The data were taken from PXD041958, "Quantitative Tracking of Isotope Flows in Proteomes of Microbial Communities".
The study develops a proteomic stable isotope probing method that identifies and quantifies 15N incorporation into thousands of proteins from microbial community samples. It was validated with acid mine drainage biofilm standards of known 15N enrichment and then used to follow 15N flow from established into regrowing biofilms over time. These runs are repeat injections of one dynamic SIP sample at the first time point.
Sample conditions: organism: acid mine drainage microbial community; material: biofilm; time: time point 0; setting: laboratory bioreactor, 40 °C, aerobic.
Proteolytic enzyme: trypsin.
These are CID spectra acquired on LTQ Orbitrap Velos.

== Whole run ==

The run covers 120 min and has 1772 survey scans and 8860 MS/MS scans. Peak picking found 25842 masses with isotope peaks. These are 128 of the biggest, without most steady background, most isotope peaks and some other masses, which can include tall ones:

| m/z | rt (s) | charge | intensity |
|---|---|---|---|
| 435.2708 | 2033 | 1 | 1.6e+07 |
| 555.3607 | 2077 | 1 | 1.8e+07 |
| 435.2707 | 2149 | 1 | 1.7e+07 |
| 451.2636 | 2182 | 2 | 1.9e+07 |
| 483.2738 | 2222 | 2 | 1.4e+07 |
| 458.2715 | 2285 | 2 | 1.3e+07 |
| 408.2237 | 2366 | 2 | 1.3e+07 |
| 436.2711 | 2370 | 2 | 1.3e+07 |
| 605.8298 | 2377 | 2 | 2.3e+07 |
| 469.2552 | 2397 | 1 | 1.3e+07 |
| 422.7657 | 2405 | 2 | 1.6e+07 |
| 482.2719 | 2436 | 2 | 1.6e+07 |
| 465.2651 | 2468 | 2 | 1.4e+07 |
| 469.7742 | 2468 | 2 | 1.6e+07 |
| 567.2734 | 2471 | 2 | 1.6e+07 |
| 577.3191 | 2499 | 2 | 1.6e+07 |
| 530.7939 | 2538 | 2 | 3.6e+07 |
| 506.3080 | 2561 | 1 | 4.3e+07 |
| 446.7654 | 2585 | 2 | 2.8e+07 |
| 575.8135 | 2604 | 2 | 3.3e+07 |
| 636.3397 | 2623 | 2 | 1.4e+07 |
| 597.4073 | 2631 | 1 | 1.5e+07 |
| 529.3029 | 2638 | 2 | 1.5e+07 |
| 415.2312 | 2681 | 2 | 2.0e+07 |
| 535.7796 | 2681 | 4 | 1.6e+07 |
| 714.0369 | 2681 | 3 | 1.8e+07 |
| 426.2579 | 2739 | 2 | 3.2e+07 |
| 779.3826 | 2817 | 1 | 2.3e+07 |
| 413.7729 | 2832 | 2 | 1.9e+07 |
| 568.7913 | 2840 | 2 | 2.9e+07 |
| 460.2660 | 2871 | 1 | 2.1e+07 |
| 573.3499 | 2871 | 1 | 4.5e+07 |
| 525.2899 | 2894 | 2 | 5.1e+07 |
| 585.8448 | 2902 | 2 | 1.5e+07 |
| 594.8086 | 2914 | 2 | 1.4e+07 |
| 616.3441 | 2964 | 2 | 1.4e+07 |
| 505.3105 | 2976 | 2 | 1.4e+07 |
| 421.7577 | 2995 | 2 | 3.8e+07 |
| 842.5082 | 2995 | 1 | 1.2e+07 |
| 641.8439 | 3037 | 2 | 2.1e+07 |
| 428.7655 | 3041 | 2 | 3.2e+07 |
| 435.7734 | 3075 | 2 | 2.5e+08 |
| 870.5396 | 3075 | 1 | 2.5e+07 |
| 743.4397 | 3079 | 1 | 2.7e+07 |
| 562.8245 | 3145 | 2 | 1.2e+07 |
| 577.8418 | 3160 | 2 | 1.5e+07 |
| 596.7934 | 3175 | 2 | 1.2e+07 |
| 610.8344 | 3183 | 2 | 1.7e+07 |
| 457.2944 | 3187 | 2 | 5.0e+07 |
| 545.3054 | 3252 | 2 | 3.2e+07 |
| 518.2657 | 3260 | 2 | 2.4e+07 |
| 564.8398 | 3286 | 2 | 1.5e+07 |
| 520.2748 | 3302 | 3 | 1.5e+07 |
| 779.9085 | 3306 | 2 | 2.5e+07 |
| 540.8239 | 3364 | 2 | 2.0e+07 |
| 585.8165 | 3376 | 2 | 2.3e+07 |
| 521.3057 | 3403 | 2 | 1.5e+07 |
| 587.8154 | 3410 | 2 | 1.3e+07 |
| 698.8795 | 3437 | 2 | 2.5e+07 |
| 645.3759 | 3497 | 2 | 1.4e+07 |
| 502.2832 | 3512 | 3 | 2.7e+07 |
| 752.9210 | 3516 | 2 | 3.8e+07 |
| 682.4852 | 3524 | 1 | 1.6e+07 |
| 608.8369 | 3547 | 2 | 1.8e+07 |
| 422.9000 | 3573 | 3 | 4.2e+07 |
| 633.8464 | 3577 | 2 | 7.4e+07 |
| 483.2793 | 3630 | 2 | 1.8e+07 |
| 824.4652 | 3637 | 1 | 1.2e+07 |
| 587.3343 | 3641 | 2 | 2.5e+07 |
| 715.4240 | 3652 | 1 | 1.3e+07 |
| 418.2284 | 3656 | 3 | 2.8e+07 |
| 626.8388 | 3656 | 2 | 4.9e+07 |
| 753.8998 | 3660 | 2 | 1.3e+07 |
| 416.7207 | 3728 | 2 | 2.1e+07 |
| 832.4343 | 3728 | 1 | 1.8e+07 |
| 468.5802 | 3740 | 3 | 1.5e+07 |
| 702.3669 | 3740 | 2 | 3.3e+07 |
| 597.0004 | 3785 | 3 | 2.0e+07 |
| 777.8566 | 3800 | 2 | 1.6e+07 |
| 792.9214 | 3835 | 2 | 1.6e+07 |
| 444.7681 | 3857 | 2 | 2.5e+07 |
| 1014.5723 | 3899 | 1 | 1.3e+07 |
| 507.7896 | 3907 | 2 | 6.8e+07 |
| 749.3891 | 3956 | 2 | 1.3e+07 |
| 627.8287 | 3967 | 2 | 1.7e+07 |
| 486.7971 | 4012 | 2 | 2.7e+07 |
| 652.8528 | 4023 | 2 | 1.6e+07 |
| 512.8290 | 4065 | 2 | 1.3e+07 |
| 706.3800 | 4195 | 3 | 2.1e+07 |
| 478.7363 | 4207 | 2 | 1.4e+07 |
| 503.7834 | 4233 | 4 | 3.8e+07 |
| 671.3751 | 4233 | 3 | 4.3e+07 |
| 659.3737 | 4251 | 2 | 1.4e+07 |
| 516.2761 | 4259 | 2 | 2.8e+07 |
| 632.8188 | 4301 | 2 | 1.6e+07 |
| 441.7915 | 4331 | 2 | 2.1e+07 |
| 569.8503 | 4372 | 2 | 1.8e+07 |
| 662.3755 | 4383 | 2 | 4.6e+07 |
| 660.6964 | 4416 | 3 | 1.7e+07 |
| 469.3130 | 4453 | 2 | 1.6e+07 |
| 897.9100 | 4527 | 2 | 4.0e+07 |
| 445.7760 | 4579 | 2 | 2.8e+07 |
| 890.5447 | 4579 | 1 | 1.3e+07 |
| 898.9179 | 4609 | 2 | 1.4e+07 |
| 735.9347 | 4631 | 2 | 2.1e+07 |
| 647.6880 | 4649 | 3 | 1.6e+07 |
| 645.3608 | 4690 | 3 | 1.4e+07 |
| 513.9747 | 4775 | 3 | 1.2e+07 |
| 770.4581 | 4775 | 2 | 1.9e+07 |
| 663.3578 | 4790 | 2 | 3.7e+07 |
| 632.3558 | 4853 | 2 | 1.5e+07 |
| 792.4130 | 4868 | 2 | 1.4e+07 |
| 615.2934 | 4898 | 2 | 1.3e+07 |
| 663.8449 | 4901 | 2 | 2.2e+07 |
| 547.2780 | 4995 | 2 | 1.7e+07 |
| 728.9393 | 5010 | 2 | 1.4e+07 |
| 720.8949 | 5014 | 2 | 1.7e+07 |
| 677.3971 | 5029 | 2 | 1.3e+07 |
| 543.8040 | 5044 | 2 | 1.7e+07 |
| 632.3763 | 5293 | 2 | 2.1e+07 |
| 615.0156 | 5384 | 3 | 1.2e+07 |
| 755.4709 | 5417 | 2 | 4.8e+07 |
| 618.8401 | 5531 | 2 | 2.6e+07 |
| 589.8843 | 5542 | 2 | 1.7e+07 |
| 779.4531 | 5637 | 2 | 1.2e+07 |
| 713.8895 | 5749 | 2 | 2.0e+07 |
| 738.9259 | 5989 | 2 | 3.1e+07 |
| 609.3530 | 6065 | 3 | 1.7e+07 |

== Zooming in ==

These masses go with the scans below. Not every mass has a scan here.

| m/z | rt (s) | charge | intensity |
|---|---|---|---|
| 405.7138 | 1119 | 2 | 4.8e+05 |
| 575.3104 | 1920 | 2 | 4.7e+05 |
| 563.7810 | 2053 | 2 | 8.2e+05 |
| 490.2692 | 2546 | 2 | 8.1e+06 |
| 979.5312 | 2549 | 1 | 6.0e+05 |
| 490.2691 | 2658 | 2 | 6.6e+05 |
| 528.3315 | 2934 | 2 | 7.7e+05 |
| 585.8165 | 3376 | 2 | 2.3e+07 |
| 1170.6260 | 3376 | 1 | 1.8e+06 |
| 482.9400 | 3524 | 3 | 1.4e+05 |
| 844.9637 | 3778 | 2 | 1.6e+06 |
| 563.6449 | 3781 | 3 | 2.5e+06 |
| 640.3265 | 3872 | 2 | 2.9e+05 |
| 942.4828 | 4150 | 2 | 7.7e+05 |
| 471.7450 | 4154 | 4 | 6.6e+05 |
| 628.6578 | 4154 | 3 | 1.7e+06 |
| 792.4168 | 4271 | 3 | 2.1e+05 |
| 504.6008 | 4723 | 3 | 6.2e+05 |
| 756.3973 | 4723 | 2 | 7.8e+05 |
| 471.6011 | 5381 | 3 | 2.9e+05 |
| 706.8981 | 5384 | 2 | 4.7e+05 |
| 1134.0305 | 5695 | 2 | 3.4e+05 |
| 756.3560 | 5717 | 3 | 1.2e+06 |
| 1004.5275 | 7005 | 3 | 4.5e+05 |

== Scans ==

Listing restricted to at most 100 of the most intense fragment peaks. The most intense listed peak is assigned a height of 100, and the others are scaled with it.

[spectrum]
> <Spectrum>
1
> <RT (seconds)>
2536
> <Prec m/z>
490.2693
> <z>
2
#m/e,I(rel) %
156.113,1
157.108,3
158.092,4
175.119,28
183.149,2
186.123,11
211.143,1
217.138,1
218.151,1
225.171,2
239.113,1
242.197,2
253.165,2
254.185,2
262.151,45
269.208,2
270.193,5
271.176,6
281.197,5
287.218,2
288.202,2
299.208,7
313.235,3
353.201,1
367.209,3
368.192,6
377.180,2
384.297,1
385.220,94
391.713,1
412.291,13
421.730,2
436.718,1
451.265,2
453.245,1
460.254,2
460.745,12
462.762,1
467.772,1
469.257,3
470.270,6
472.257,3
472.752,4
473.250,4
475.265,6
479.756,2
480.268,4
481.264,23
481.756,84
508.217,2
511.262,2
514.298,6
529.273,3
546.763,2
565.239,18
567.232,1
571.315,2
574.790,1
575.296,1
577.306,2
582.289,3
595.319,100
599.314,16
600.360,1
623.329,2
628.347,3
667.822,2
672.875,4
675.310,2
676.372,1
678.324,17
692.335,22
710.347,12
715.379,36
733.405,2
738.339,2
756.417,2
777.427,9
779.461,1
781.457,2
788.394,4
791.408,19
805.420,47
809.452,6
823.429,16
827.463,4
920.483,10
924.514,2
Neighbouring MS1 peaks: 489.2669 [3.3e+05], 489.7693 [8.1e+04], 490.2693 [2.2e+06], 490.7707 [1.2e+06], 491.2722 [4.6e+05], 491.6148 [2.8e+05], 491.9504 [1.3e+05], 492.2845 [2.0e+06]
Explained peaks: 595.319 is y5, 385.220 is b3, 481.756 is p-NH3++, 805.420 is b7, 175.119 is y1, 481.264 is p-H2O++, 692.335 is b6, 823.429 is y7, 710.347 is y6, 777.427 is a7, 271.176 is y2-NH3, 368.192 is b3-NH3, 270.193 is b2, 788.394 is b7-NH3, 158.092 is y1-NH3, 157.108 is y1-H2O, 529.273 is b5, 367.209 is b3-H2O, 288.202 is y2, 675.310 is b6-NH3, 577.306 is y5-H2O, 511.262 is b5-H2O, 451.265 is y3, 242.197 is a2, 253.165 is b2-NH3
Best match: RIDGSYIR
Est. probability: 0.99

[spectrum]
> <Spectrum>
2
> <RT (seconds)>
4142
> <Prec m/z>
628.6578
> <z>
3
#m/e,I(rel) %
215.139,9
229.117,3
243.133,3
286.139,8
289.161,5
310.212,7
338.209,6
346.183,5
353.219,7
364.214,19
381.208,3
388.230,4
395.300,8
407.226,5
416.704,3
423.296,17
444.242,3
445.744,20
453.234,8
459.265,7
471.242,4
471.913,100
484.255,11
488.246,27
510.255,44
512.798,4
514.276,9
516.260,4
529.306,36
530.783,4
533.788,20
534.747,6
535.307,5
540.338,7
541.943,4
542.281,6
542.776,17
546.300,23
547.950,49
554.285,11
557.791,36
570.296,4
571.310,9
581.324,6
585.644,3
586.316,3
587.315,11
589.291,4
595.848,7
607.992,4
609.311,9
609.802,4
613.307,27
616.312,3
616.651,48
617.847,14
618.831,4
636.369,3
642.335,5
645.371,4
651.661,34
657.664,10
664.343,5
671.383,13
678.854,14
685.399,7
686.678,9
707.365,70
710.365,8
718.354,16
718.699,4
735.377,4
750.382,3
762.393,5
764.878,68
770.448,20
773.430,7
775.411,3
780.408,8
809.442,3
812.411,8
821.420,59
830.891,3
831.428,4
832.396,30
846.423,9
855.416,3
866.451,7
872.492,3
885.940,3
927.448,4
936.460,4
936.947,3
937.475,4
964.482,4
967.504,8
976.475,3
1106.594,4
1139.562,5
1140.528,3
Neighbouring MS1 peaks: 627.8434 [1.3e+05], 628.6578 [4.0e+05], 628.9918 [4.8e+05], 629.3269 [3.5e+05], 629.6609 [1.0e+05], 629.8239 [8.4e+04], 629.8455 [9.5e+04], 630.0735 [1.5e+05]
Explained peaks: 707.365 is y12++, 764.878 is y13++, 821.420 is y14++, 547.950 is y14+++, 510.255 is b5-H2O, 557.791 is y9++, 613.307 is y10-H2O++, 445.744 is y7++, 364.214 is y6++, 678.854 is y11++, 846.423 is b15-H2O++, 215.139 is a2, 514.276 is y8++, 812.411 is y14-H2O++, 453.234 is b4-H2O, 286.139 is internal-LDG, 338.209 is b3-H2O, 471.242 is b4, 585.644 is y15+++, 976.475 is b9-H2O, 243.133 is b2
Best match: EILDGLESHYPGIRER
Est. probability: 0.99

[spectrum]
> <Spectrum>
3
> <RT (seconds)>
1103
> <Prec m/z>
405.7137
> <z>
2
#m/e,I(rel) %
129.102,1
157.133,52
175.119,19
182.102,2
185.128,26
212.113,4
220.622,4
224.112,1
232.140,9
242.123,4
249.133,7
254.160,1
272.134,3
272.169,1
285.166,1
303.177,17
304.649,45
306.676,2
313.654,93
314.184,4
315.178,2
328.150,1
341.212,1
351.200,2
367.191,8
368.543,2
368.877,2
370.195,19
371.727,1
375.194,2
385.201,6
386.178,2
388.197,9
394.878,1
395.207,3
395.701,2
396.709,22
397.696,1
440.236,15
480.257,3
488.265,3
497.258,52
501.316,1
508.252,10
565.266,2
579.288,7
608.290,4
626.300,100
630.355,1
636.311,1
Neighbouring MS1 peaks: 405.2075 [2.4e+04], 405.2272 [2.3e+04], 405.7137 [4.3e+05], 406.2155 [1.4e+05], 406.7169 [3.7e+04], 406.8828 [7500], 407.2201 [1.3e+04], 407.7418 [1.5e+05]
Explained peaks: 626.300 is y6, 313.654 is y6++, 497.258 is y5, 157.133 is a2, 185.128 is b2, 396.709 is p-H2O++, 175.119 is y1, 370.195 is y7++, 303.177 is y3, 440.236 is y4, 508.252 is b5, 232.140 is y2, 579.288 is b6, 249.133 is y5++, 220.622 is y4++, 480.257 is a5, 636.311 is b7, 285.166 is y3-H2O
Best match: AIQ(+0.98)GHAGR
Est. probability: 0.99

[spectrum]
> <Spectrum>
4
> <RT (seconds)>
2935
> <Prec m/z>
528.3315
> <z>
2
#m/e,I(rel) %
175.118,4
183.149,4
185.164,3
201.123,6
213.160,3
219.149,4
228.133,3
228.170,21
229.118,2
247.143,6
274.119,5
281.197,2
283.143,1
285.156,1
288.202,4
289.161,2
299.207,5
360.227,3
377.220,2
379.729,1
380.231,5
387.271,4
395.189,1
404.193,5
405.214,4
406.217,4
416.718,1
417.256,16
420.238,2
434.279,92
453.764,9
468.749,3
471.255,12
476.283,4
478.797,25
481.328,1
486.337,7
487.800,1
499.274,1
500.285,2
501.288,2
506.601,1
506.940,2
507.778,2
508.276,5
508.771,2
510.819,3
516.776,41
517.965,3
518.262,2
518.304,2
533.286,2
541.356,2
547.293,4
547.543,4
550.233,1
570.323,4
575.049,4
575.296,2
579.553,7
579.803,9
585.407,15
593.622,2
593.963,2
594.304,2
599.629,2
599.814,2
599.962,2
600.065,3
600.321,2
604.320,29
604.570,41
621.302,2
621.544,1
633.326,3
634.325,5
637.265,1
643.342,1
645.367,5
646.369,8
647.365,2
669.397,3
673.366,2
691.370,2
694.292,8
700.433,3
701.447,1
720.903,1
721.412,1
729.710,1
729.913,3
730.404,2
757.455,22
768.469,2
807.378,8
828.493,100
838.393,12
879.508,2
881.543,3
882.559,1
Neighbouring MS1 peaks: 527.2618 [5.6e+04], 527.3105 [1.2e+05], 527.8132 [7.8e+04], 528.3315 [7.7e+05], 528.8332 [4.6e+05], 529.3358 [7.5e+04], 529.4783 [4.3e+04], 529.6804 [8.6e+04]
Explained peaks: 828.493 is y8, 478.797 is y9++, 757.455 is y7, 228.170 is b2, 585.407 is y5, 471.255 is b5, 486.337 is y4, 299.207 is b3, 387.271 is y3, 570.323 is b6, 288.202 is y2, 175.118 is y1, 700.433 is y6, 881.543 is b9, 669.397 is b7, 281.197 is b3-H2O
Best match: VKAGDVVVIR
Est. probability: 0.99

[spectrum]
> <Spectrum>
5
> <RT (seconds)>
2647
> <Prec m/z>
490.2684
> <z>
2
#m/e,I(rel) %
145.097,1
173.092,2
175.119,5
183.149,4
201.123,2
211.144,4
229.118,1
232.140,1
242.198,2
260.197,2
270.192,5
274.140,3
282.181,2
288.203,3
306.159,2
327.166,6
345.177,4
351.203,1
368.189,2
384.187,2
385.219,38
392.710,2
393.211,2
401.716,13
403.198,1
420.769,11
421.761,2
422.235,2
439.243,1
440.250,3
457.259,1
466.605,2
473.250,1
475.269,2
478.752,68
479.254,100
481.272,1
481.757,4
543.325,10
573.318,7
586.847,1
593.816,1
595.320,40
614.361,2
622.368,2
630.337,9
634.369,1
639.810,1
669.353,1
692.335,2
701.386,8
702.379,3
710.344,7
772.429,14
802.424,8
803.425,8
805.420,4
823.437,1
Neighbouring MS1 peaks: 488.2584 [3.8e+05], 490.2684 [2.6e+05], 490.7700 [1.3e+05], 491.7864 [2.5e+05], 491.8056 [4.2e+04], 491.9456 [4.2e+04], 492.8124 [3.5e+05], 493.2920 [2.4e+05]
The same precursor as scan 1, but 2 min later. Shared peaks include that scan's b3, b6, b7, y1, y2, y5, y6 and y7.
Explained peaks: 595.320 is y5, 385.219 is b3, 710.344 is y6, 175.119 is y1, 270.192 is b2, 481.757 is p-NH3++, 805.420 is b7, 288.203 is y2, 242.198 is a2, 692.335 is b6, 368.189 is b3-NH3, 823.437 is y7
Best match: RIDGSYIR
Est. probability: 0.95

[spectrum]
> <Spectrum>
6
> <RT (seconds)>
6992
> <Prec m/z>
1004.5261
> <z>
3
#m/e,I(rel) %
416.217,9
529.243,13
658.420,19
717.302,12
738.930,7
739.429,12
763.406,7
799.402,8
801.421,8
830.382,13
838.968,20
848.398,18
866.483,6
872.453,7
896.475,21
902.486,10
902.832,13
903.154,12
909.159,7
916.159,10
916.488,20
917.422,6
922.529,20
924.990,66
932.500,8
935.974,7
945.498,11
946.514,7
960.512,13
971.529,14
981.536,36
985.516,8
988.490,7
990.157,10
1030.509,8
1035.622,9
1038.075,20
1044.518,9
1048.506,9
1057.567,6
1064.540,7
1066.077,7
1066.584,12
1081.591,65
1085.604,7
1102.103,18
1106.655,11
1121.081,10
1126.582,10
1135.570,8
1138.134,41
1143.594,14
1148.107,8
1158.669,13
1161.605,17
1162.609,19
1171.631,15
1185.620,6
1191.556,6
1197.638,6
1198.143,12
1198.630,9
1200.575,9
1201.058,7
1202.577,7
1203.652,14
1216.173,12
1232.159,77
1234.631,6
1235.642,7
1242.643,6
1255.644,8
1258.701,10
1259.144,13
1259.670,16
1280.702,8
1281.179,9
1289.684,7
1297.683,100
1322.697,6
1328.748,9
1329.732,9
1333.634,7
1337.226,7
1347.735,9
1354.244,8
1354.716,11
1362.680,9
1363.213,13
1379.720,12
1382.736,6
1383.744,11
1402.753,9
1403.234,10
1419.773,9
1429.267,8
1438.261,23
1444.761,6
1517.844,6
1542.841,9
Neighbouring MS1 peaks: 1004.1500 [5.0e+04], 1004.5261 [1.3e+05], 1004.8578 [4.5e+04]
Explained peaks: 1297.683 is y24++, 1232.159 is y23++, 924.990 is y17++, 1081.591 is y20++, 1138.134 is y21++, 981.536 is y18++, 896.475 is y16++, 838.968 is y15++, 922.529 is y8, 916.488 is y17-NH3++, 1038.075 is y19++, 1162.609 is b12 M+1, 658.420 is y6, 848.398 is b9, 1161.605 is b12, 1203.652 is y22++, 1143.594 is b12-H2O, 830.382 is b9-H2O, 529.243 is b6-H2O, 739.429 is y13++ M+1, 717.302 is b8-H2O, 1106.655 is y10, 416.217 is b5, 1035.622 is y9, 1048.506 is b11, 1044.518 is b21++, 1030.509 is b11-H2O, 1354.244 is y25++, 738.930 is y13++, 1333.634 is b14, 1382.736 is y26++, 917.422 is b10-H2O
Best match: TGSGIMGMISLLGDAENQKAIYTGLELVK via the M+2 peak
Est. probability: 0.99

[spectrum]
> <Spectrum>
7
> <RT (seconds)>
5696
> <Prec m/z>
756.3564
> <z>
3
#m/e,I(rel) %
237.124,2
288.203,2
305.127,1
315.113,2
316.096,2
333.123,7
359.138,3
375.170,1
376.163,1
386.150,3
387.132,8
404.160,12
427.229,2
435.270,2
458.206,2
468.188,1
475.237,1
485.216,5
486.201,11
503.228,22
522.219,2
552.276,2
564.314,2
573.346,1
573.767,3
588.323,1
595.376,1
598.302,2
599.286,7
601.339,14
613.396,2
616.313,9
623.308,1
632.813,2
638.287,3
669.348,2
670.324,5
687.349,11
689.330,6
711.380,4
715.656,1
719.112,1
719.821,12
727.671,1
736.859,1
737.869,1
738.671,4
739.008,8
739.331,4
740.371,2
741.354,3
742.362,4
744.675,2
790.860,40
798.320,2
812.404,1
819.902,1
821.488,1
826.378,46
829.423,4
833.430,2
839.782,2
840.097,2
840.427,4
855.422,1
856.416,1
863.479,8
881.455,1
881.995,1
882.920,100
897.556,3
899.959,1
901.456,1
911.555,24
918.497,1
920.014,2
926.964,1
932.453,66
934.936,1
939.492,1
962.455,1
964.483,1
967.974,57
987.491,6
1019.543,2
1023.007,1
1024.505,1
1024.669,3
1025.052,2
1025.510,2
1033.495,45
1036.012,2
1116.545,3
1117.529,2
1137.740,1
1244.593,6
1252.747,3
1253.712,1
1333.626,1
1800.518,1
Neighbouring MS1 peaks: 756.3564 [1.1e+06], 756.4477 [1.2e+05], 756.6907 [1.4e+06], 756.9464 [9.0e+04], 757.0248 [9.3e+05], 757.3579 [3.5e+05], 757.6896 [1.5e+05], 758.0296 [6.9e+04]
Explained peaks: 882.920 is y16++, 932.453 is y17++, 967.974 is y18++, 826.378 is y15++, 1033.495 is y19++, 790.860 is y14++, 503.228 is b5, 719.821 is y12++, 404.160 is b4, 486.201 is b5-NH3, 687.349 is b7, 616.313 is b6, 387.132 is b4-NH3, 333.123 is b3, 599.286 is b6-NH3, 689.330 is y19+++, 670.324 is b7-NH3, 485.216 is b5-H2O, 829.423 is b9, 386.150 is b4-H2O, 638.287 is y11++, 741.354 is b8-NH3, 573.767 is y10++, 669.348 is y6, 598.302 is b6-H2O, 316.096 is b3-NH3, 315.113 is b3-H2O, 740.371 is b8-H2O, 812.404 is b9-NH3, 475.237 is a5, 376.163 is a4, 305.127 is a3
Best match: SNMAVIAAAYQ(+0.98)YAQDHGWAAK
Est. probability: 0.85
Other contenders: SNMAVIAAAYQYAQ(+0.98)DHGWAAK (0.15)
Too few site-determining ions to place the modification firmly.

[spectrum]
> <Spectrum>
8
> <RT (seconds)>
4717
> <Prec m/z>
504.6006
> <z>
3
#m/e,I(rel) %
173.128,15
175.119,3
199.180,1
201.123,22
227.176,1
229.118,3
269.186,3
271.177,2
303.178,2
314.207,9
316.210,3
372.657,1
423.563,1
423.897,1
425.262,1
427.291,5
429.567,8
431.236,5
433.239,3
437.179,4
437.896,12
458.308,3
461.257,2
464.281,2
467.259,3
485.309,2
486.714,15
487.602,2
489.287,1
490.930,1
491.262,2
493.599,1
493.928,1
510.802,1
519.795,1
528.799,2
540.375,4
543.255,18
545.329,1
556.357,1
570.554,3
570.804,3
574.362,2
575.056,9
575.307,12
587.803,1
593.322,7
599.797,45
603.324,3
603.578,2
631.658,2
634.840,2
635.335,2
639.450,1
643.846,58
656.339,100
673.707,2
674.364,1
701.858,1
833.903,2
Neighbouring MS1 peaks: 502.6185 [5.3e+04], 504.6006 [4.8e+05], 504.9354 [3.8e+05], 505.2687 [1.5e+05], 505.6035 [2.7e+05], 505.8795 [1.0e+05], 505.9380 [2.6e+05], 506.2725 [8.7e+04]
Explained peaks: 656.339 is y11++, 599.797 is y10++, 201.123 is b2, 543.255 is y9++, 486.714 is y8++, 173.128 is a2, 437.896 is y11+++, 314.207 is b3, 427.291 is b4, 437.179 is y7++, 540.375 is b5, 175.119 is y1, 229.118 is internal-VE, 372.657 is y6++, 639.450 is b6, 199.180 is internal-LI-CO, 227.176 is internal-LI
Best match: SLILLVEDHDMAR
Est. probability: 0.99

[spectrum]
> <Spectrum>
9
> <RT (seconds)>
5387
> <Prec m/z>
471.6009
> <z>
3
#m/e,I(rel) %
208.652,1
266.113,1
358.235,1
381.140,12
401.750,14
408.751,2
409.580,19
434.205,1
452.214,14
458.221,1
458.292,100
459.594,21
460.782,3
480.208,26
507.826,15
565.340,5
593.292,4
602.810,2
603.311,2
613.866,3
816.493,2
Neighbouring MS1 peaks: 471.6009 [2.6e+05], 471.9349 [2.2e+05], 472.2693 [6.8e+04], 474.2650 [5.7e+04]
Explained peaks: 458.292 is y7++, 480.208 is b5-H2O, 409.580 is y10+++, 507.826 is y8++, 401.750 is y6++, 381.140 is b4-H2O, 565.340 is y9++, 593.292 is b6-H2O, 613.866 is y10++, 208.652 is y3++, 358.235 is y5++, 266.113 is b3-H2O
Best match: EGPDVISWLIRK
Est. probability: 0.99

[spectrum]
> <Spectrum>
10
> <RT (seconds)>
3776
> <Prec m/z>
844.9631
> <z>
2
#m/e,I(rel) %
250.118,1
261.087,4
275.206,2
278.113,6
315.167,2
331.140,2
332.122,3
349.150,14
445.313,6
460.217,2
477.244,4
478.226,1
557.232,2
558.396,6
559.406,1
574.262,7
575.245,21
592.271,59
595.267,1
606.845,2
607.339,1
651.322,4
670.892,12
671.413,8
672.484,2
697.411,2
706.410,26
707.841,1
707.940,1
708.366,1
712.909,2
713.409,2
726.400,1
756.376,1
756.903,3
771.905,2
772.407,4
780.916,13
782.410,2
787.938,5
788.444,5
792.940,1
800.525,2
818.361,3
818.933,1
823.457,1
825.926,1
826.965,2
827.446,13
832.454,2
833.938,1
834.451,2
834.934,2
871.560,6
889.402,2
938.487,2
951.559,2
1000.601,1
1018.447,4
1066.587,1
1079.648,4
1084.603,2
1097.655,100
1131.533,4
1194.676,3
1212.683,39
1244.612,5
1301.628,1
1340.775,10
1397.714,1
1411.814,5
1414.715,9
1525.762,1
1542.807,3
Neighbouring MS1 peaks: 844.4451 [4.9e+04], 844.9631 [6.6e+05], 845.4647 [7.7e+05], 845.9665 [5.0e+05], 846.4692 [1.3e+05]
Explained peaks: 1097.655 is y10, 592.271 is b5, 1212.683 is y11, 706.410 is y13++, 575.245 is b5-NH3, 349.150 is b3, 670.892 is y12++, 1340.775 is y12, 1414.715 is b13, 574.262 is b5-H2O, 278.113 is b2, 558.396 is y5, 445.313 is y4, 871.560 is y8, 1244.612 is b11, 1411.814 is y13, 788.444 is y14++ M+1, 787.938 is y14++, 1079.648 is y10-H2O, 477.244 is b4, 1131.533 is b10, 261.087 is b2-NH3, 651.322 is b12++, 1018.447 is b9, 1194.676 is y11-H2O, 1542.807 is b14, 818.361 is b7, 332.122 is b3-NH3, 606.845 is y11++, 697.411 is y13-H2O++, 331.140 is b3-H2O, 800.525 is y7, 771.905 is b14++, 275.206 is y2, 460.217 is b4-NH3, 315.167 is internal-AKD, 889.402 is b8, 1301.628 is b12, 478.226 is internal-YAKD, 250.118 is a2, 1000.601 is y9
Best match: NYAKDPEAEILGLKK
Est. probability: 0.99

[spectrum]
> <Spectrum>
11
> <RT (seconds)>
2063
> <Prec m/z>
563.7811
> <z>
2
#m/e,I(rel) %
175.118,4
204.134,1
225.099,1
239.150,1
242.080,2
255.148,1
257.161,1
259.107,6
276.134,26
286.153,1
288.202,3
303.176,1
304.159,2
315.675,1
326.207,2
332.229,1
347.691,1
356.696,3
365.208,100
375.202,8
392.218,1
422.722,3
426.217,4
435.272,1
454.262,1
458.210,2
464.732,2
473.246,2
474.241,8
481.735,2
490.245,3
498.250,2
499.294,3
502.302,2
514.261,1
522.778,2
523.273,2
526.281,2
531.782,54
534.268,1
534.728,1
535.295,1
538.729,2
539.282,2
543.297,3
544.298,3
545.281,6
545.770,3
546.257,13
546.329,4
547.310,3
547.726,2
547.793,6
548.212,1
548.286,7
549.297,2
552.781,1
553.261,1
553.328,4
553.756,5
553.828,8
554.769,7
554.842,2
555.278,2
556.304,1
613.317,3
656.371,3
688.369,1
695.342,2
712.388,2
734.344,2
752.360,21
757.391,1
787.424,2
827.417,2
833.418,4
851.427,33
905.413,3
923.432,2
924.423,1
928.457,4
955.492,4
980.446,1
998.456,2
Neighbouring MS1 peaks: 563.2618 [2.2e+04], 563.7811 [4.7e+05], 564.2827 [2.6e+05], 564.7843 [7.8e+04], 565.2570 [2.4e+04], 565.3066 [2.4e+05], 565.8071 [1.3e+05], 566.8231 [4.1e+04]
Explained peaks: 531.782 is p-CH4SO++, 851.427 is y8, 276.134 is b2, 752.360 is y7, 375.202 is b3, 548.286 is y5-H2O, 554.769 is p-H2O++, 259.107 is b2-NH3, 426.217 is y8++, 833.418 is y8-H2O, 490.245 is y9++, 905.413 is b8-H2O, 481.735 is y9-NH3++, 787.424 is y8-CH4SO, 734.344 is y7-H2O, 695.342 is y6, 923.432 is b8, 204.134 is y2, 332.229 is y3, 980.446 is b9
Best match: FQVGQ(+0.98)SM(+15.99)KGK
Est. probability: 0.99

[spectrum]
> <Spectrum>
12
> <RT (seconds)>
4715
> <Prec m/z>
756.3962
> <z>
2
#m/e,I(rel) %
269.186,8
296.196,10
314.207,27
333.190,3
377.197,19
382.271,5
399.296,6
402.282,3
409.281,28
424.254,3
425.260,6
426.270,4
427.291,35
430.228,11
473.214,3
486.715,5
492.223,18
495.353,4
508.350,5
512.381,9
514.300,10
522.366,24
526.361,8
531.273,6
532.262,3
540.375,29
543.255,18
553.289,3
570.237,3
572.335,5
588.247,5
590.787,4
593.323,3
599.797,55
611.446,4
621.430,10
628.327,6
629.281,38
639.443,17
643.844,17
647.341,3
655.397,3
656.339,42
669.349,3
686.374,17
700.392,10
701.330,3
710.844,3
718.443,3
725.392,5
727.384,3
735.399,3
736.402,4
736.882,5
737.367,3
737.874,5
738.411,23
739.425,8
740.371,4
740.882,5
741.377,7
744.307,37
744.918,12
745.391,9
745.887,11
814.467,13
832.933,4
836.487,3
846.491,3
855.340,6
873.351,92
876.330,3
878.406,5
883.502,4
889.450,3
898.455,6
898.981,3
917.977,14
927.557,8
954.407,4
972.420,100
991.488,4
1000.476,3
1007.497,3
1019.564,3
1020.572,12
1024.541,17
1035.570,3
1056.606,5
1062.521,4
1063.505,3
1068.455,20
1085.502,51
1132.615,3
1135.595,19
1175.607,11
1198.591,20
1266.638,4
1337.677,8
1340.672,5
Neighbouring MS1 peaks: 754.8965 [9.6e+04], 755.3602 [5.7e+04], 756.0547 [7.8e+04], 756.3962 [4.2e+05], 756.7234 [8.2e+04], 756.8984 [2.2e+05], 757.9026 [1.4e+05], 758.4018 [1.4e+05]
The same neutral mass as scan 8, at another charge and at about the same time. The peaks in common include that scan's b3, b4, b5, b6, y8++, y9++, y10++ and y11++.
Explained peaks: 972.420 is y8, 873.351 is y7, 599.797 is y10++, 1085.502 is y9, 656.339 is y11++, 629.281 is y5, 744.307 is y6, 427.291 is b4, 540.375 is b5, 409.281 is b4-H2O, 314.207 is b3, 522.366 is b5-H2O, 1198.591 is y10, 377.197 is y3, 1135.595 is b10, 543.255 is y9++, 492.223 is y4, 639.443 is b6, 1020.572 is b9, 621.430 is b6-H2O, 296.196 is b3-H2O, 512.381 is a5, 1337.677 is b12, 399.296 is a4, 855.340 is y7-H2O, 486.715 is y8++, 954.407 is y8-H2O, 1266.638 is b11, 590.787 is y10-H2O++, 611.446 is a6
Best match: SLILLVEDHDMAR
Est. probability: 0.99

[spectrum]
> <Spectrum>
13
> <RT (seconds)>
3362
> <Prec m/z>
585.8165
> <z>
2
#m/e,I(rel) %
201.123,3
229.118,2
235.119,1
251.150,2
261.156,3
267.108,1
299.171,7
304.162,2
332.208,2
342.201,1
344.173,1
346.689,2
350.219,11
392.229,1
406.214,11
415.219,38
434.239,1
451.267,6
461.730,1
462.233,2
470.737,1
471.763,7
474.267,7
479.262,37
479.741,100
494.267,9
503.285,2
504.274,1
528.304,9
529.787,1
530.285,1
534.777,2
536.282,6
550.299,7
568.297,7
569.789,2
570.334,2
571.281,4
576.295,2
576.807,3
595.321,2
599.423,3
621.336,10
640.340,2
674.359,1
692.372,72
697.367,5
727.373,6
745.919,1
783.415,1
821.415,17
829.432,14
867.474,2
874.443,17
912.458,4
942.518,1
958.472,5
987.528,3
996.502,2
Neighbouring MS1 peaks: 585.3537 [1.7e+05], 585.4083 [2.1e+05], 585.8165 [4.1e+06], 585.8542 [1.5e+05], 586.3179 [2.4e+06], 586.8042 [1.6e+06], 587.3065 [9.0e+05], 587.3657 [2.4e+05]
Explained peaks: 479.741 is y8++, 692.372 is y6, 479.262 is b4, 821.415 is y7, 350.219 is b3, 621.336 is y5, 474.267 is y4, 550.299 is b5, 451.267 is a4, 536.282 is y9++, 958.472 is y8, 697.367 is b6, 576.807 is p-H2O++, 251.150 is internal-LH, 332.208 is b3-H2O, 346.689 is y6++, 304.162 is y2, 867.474 is b8, 434.239 is b8++, 267.108 is internal-HE, 674.359 is y6-H2O, 470.737 is y8-H2O++
Best match: VLHEAFGIER
Est. probability: 0.98

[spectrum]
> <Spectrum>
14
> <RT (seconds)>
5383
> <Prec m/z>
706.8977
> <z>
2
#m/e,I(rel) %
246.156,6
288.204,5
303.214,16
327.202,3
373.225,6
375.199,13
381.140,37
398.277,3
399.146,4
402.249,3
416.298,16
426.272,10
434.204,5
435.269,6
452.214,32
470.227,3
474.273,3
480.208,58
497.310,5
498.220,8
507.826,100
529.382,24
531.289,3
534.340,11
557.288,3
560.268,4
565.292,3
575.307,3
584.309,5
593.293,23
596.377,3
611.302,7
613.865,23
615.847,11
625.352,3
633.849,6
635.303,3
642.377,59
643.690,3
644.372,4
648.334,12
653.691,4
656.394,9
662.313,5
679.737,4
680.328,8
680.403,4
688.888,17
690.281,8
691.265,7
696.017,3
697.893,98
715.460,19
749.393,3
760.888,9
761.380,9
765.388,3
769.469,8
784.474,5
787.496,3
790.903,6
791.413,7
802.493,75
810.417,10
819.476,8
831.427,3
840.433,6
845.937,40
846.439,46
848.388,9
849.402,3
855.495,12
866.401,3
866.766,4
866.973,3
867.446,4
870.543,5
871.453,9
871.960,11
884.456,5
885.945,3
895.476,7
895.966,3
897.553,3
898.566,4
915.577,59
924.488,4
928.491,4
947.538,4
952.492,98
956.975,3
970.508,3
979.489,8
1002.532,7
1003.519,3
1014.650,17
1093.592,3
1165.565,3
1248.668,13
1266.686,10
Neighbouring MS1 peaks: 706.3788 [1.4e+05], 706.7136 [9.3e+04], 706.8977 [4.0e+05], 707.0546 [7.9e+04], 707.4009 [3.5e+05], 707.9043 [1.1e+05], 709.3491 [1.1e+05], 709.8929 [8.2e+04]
Explained peaks: 507.826 is y8++, 697.893 is p-H2O++, 802.493 is y6, 915.577 is y7, 642.377 is y11++, 480.208 is b5-H2O, 381.140 is b4-H2O, 529.382 is y4, 593.293 is b6-H2O, 613.865 is y10++, 715.460 is y5, 1014.650 is y8, 303.214 is y2, 416.298 is y3, 1248.668 is b11-H2O, 1266.686 is b11, 680.328 is b7-H2O, 498.220 is b5, 979.489 is b9-H2O, 611.302 is b6, 633.849 is b11++, 470.227 is a5, 866.401 is b8-H2O
Best match: EGPDVISWLIRK
Est. probability: 0.99

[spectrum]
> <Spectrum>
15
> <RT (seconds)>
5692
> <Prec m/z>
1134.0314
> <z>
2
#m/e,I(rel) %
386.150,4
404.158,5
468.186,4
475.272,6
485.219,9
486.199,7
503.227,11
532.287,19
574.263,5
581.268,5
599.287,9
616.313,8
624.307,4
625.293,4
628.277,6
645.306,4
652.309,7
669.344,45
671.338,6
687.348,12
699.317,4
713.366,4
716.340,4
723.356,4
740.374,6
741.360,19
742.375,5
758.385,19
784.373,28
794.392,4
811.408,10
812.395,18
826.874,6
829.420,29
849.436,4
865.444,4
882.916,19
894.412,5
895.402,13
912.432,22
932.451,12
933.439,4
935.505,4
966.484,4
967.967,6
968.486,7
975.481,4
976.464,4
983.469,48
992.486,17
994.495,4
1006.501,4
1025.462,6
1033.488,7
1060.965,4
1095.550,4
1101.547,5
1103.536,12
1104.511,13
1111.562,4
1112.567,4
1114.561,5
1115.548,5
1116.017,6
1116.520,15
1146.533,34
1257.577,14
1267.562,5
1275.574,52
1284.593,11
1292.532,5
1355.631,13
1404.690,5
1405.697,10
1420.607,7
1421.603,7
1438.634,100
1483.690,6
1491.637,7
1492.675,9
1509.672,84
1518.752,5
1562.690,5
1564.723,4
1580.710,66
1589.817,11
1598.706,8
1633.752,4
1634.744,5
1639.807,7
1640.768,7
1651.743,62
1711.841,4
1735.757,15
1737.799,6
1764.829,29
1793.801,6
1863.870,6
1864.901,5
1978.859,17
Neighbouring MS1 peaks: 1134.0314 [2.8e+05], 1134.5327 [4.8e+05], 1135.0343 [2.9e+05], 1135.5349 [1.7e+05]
The same neutral mass as scan 7, at another charge and at about the same time. Shared peaks include that scan's b6, b7, b9, y6, y16++, y17++, y18++ and y19++.
Explained peaks: 1438.634 is y12, 1509.672 is y13, 1580.710 is y14, 1651.743 is y15, 1275.574 is y11, 983.469 is y9, 669.344 is y6, 1146.533 is y10, 1764.829 is y16, 829.420 is b9, 784.373 is y7, 912.432 is y8, 741.360 is b8-NH3, 758.385 is b8, 882.916 is y16++, 532.287 is y5, 812.395 is b9-NH3, 992.486 is b10, 1978.859 is b18, 1735.757 is b16, 1257.577 is y11-H2O, 895.402 is y8-NH3, 1104.511 is b11-NH3, 1355.631 is b13, 687.348 is b7, 932.451 is y17++, 1284.593 is b12, 503.227 is b5, 811.408 is b9-H2O, 485.219 is b5-H2O, 599.287 is b6-NH3, 1598.706 is b15, 616.313 is b6, 1421.603 is y12-NH3, 1420.607 is y12-H2O, 486.199 is b5-NH3, 652.309 is y6-NH3, 1033.488 is y19++, 1025.462 is b19++, 1483.690 is b14, 740.374 is b8-H2O, 967.967 is y18++, 1863.870 is y17, 475.272 is y4, 1634.744 is y15-H2O M+1, 1267.562 is b12-NH3, 1562.690 is y14-H2O, 404.158 is b4, 894.412 is y8-H2O, 1060.965 is b20++, 1633.752 is y15-H2O, 386.150 is b4-H2O
Best match: SNMAVIAAAYQ(+0.98)YAQDHGWAAK
Est. probability: 0.99

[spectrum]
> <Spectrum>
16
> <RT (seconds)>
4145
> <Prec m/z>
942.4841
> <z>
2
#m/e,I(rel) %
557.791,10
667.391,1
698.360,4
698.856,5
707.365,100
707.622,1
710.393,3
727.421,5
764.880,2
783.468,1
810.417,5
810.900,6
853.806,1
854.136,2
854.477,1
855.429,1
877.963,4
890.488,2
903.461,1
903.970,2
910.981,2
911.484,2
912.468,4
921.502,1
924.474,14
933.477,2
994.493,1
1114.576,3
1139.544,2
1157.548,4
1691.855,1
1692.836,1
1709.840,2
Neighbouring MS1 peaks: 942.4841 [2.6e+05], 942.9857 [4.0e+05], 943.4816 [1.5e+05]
The same neutral mass as scan 2, at another charge and at about the same time. Shared peaks include that scan's y9++, y12++ and y13++.
Explained peaks: 707.365 is y12++, 557.791 is y9++, 727.421 is y6, 698.856 is y12-NH3++, 698.360 is y12-H2O++, 877.963 is y15++, 1157.548 is b10, 1114.576 is y9, 710.393 is y6-NH3, 1709.840 is b15, 1139.544 is b10-H2O, 764.880 is y13++, 933.477 is p-H2O++, 890.488 is y7, 1692.836 is b15-NH3, 855.429 is b15++, 994.493 is b9
Best match: EILDGLESHYPGIRER
Est. probability: 0.90

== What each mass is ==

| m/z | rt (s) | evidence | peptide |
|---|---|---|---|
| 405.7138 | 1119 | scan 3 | AIQ(+0.98)GHAGR |
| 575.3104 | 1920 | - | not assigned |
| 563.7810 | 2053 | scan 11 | FQVGQ(+0.98)SM(+15.99)KGK |
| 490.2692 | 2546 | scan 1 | RIDGSYIR |
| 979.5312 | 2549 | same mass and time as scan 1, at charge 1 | RIDGSYIR |
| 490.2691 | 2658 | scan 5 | RIDGSYIR |
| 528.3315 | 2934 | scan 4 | VKAGDVVVIR |
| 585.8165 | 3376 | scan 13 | VLHEAFGIER |
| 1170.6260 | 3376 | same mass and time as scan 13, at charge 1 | VLHEAFGIER |
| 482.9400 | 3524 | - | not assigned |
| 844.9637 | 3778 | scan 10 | NYAKDPEAEILGLKK |
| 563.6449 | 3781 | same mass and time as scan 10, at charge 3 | NYAKDPEAEILGLKK |
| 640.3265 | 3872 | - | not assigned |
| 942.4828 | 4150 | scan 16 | EILDGLESHYPGIRER |
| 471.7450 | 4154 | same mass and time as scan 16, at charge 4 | EILDGLESHYPGIRER |
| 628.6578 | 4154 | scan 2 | EILDGLESHYPGIRER |
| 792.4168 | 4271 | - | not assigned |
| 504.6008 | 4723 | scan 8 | SLILLVEDHDMAR |
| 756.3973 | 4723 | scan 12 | SLILLVEDHDMAR |
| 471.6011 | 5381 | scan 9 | EGPDVISWLIRK |
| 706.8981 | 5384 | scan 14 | EGPDVISWLIRK |
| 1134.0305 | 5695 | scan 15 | SNMAVIAAAYQ(+0.98)YAQDHGWAAK |
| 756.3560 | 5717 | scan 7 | SNMAVIAAAYQ(+0.98)YAQDHGWAAK (site uncertain) |
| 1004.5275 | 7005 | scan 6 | TGSGIMGMISLLGDAENQKAIYTGLELVK via the M+2 peak |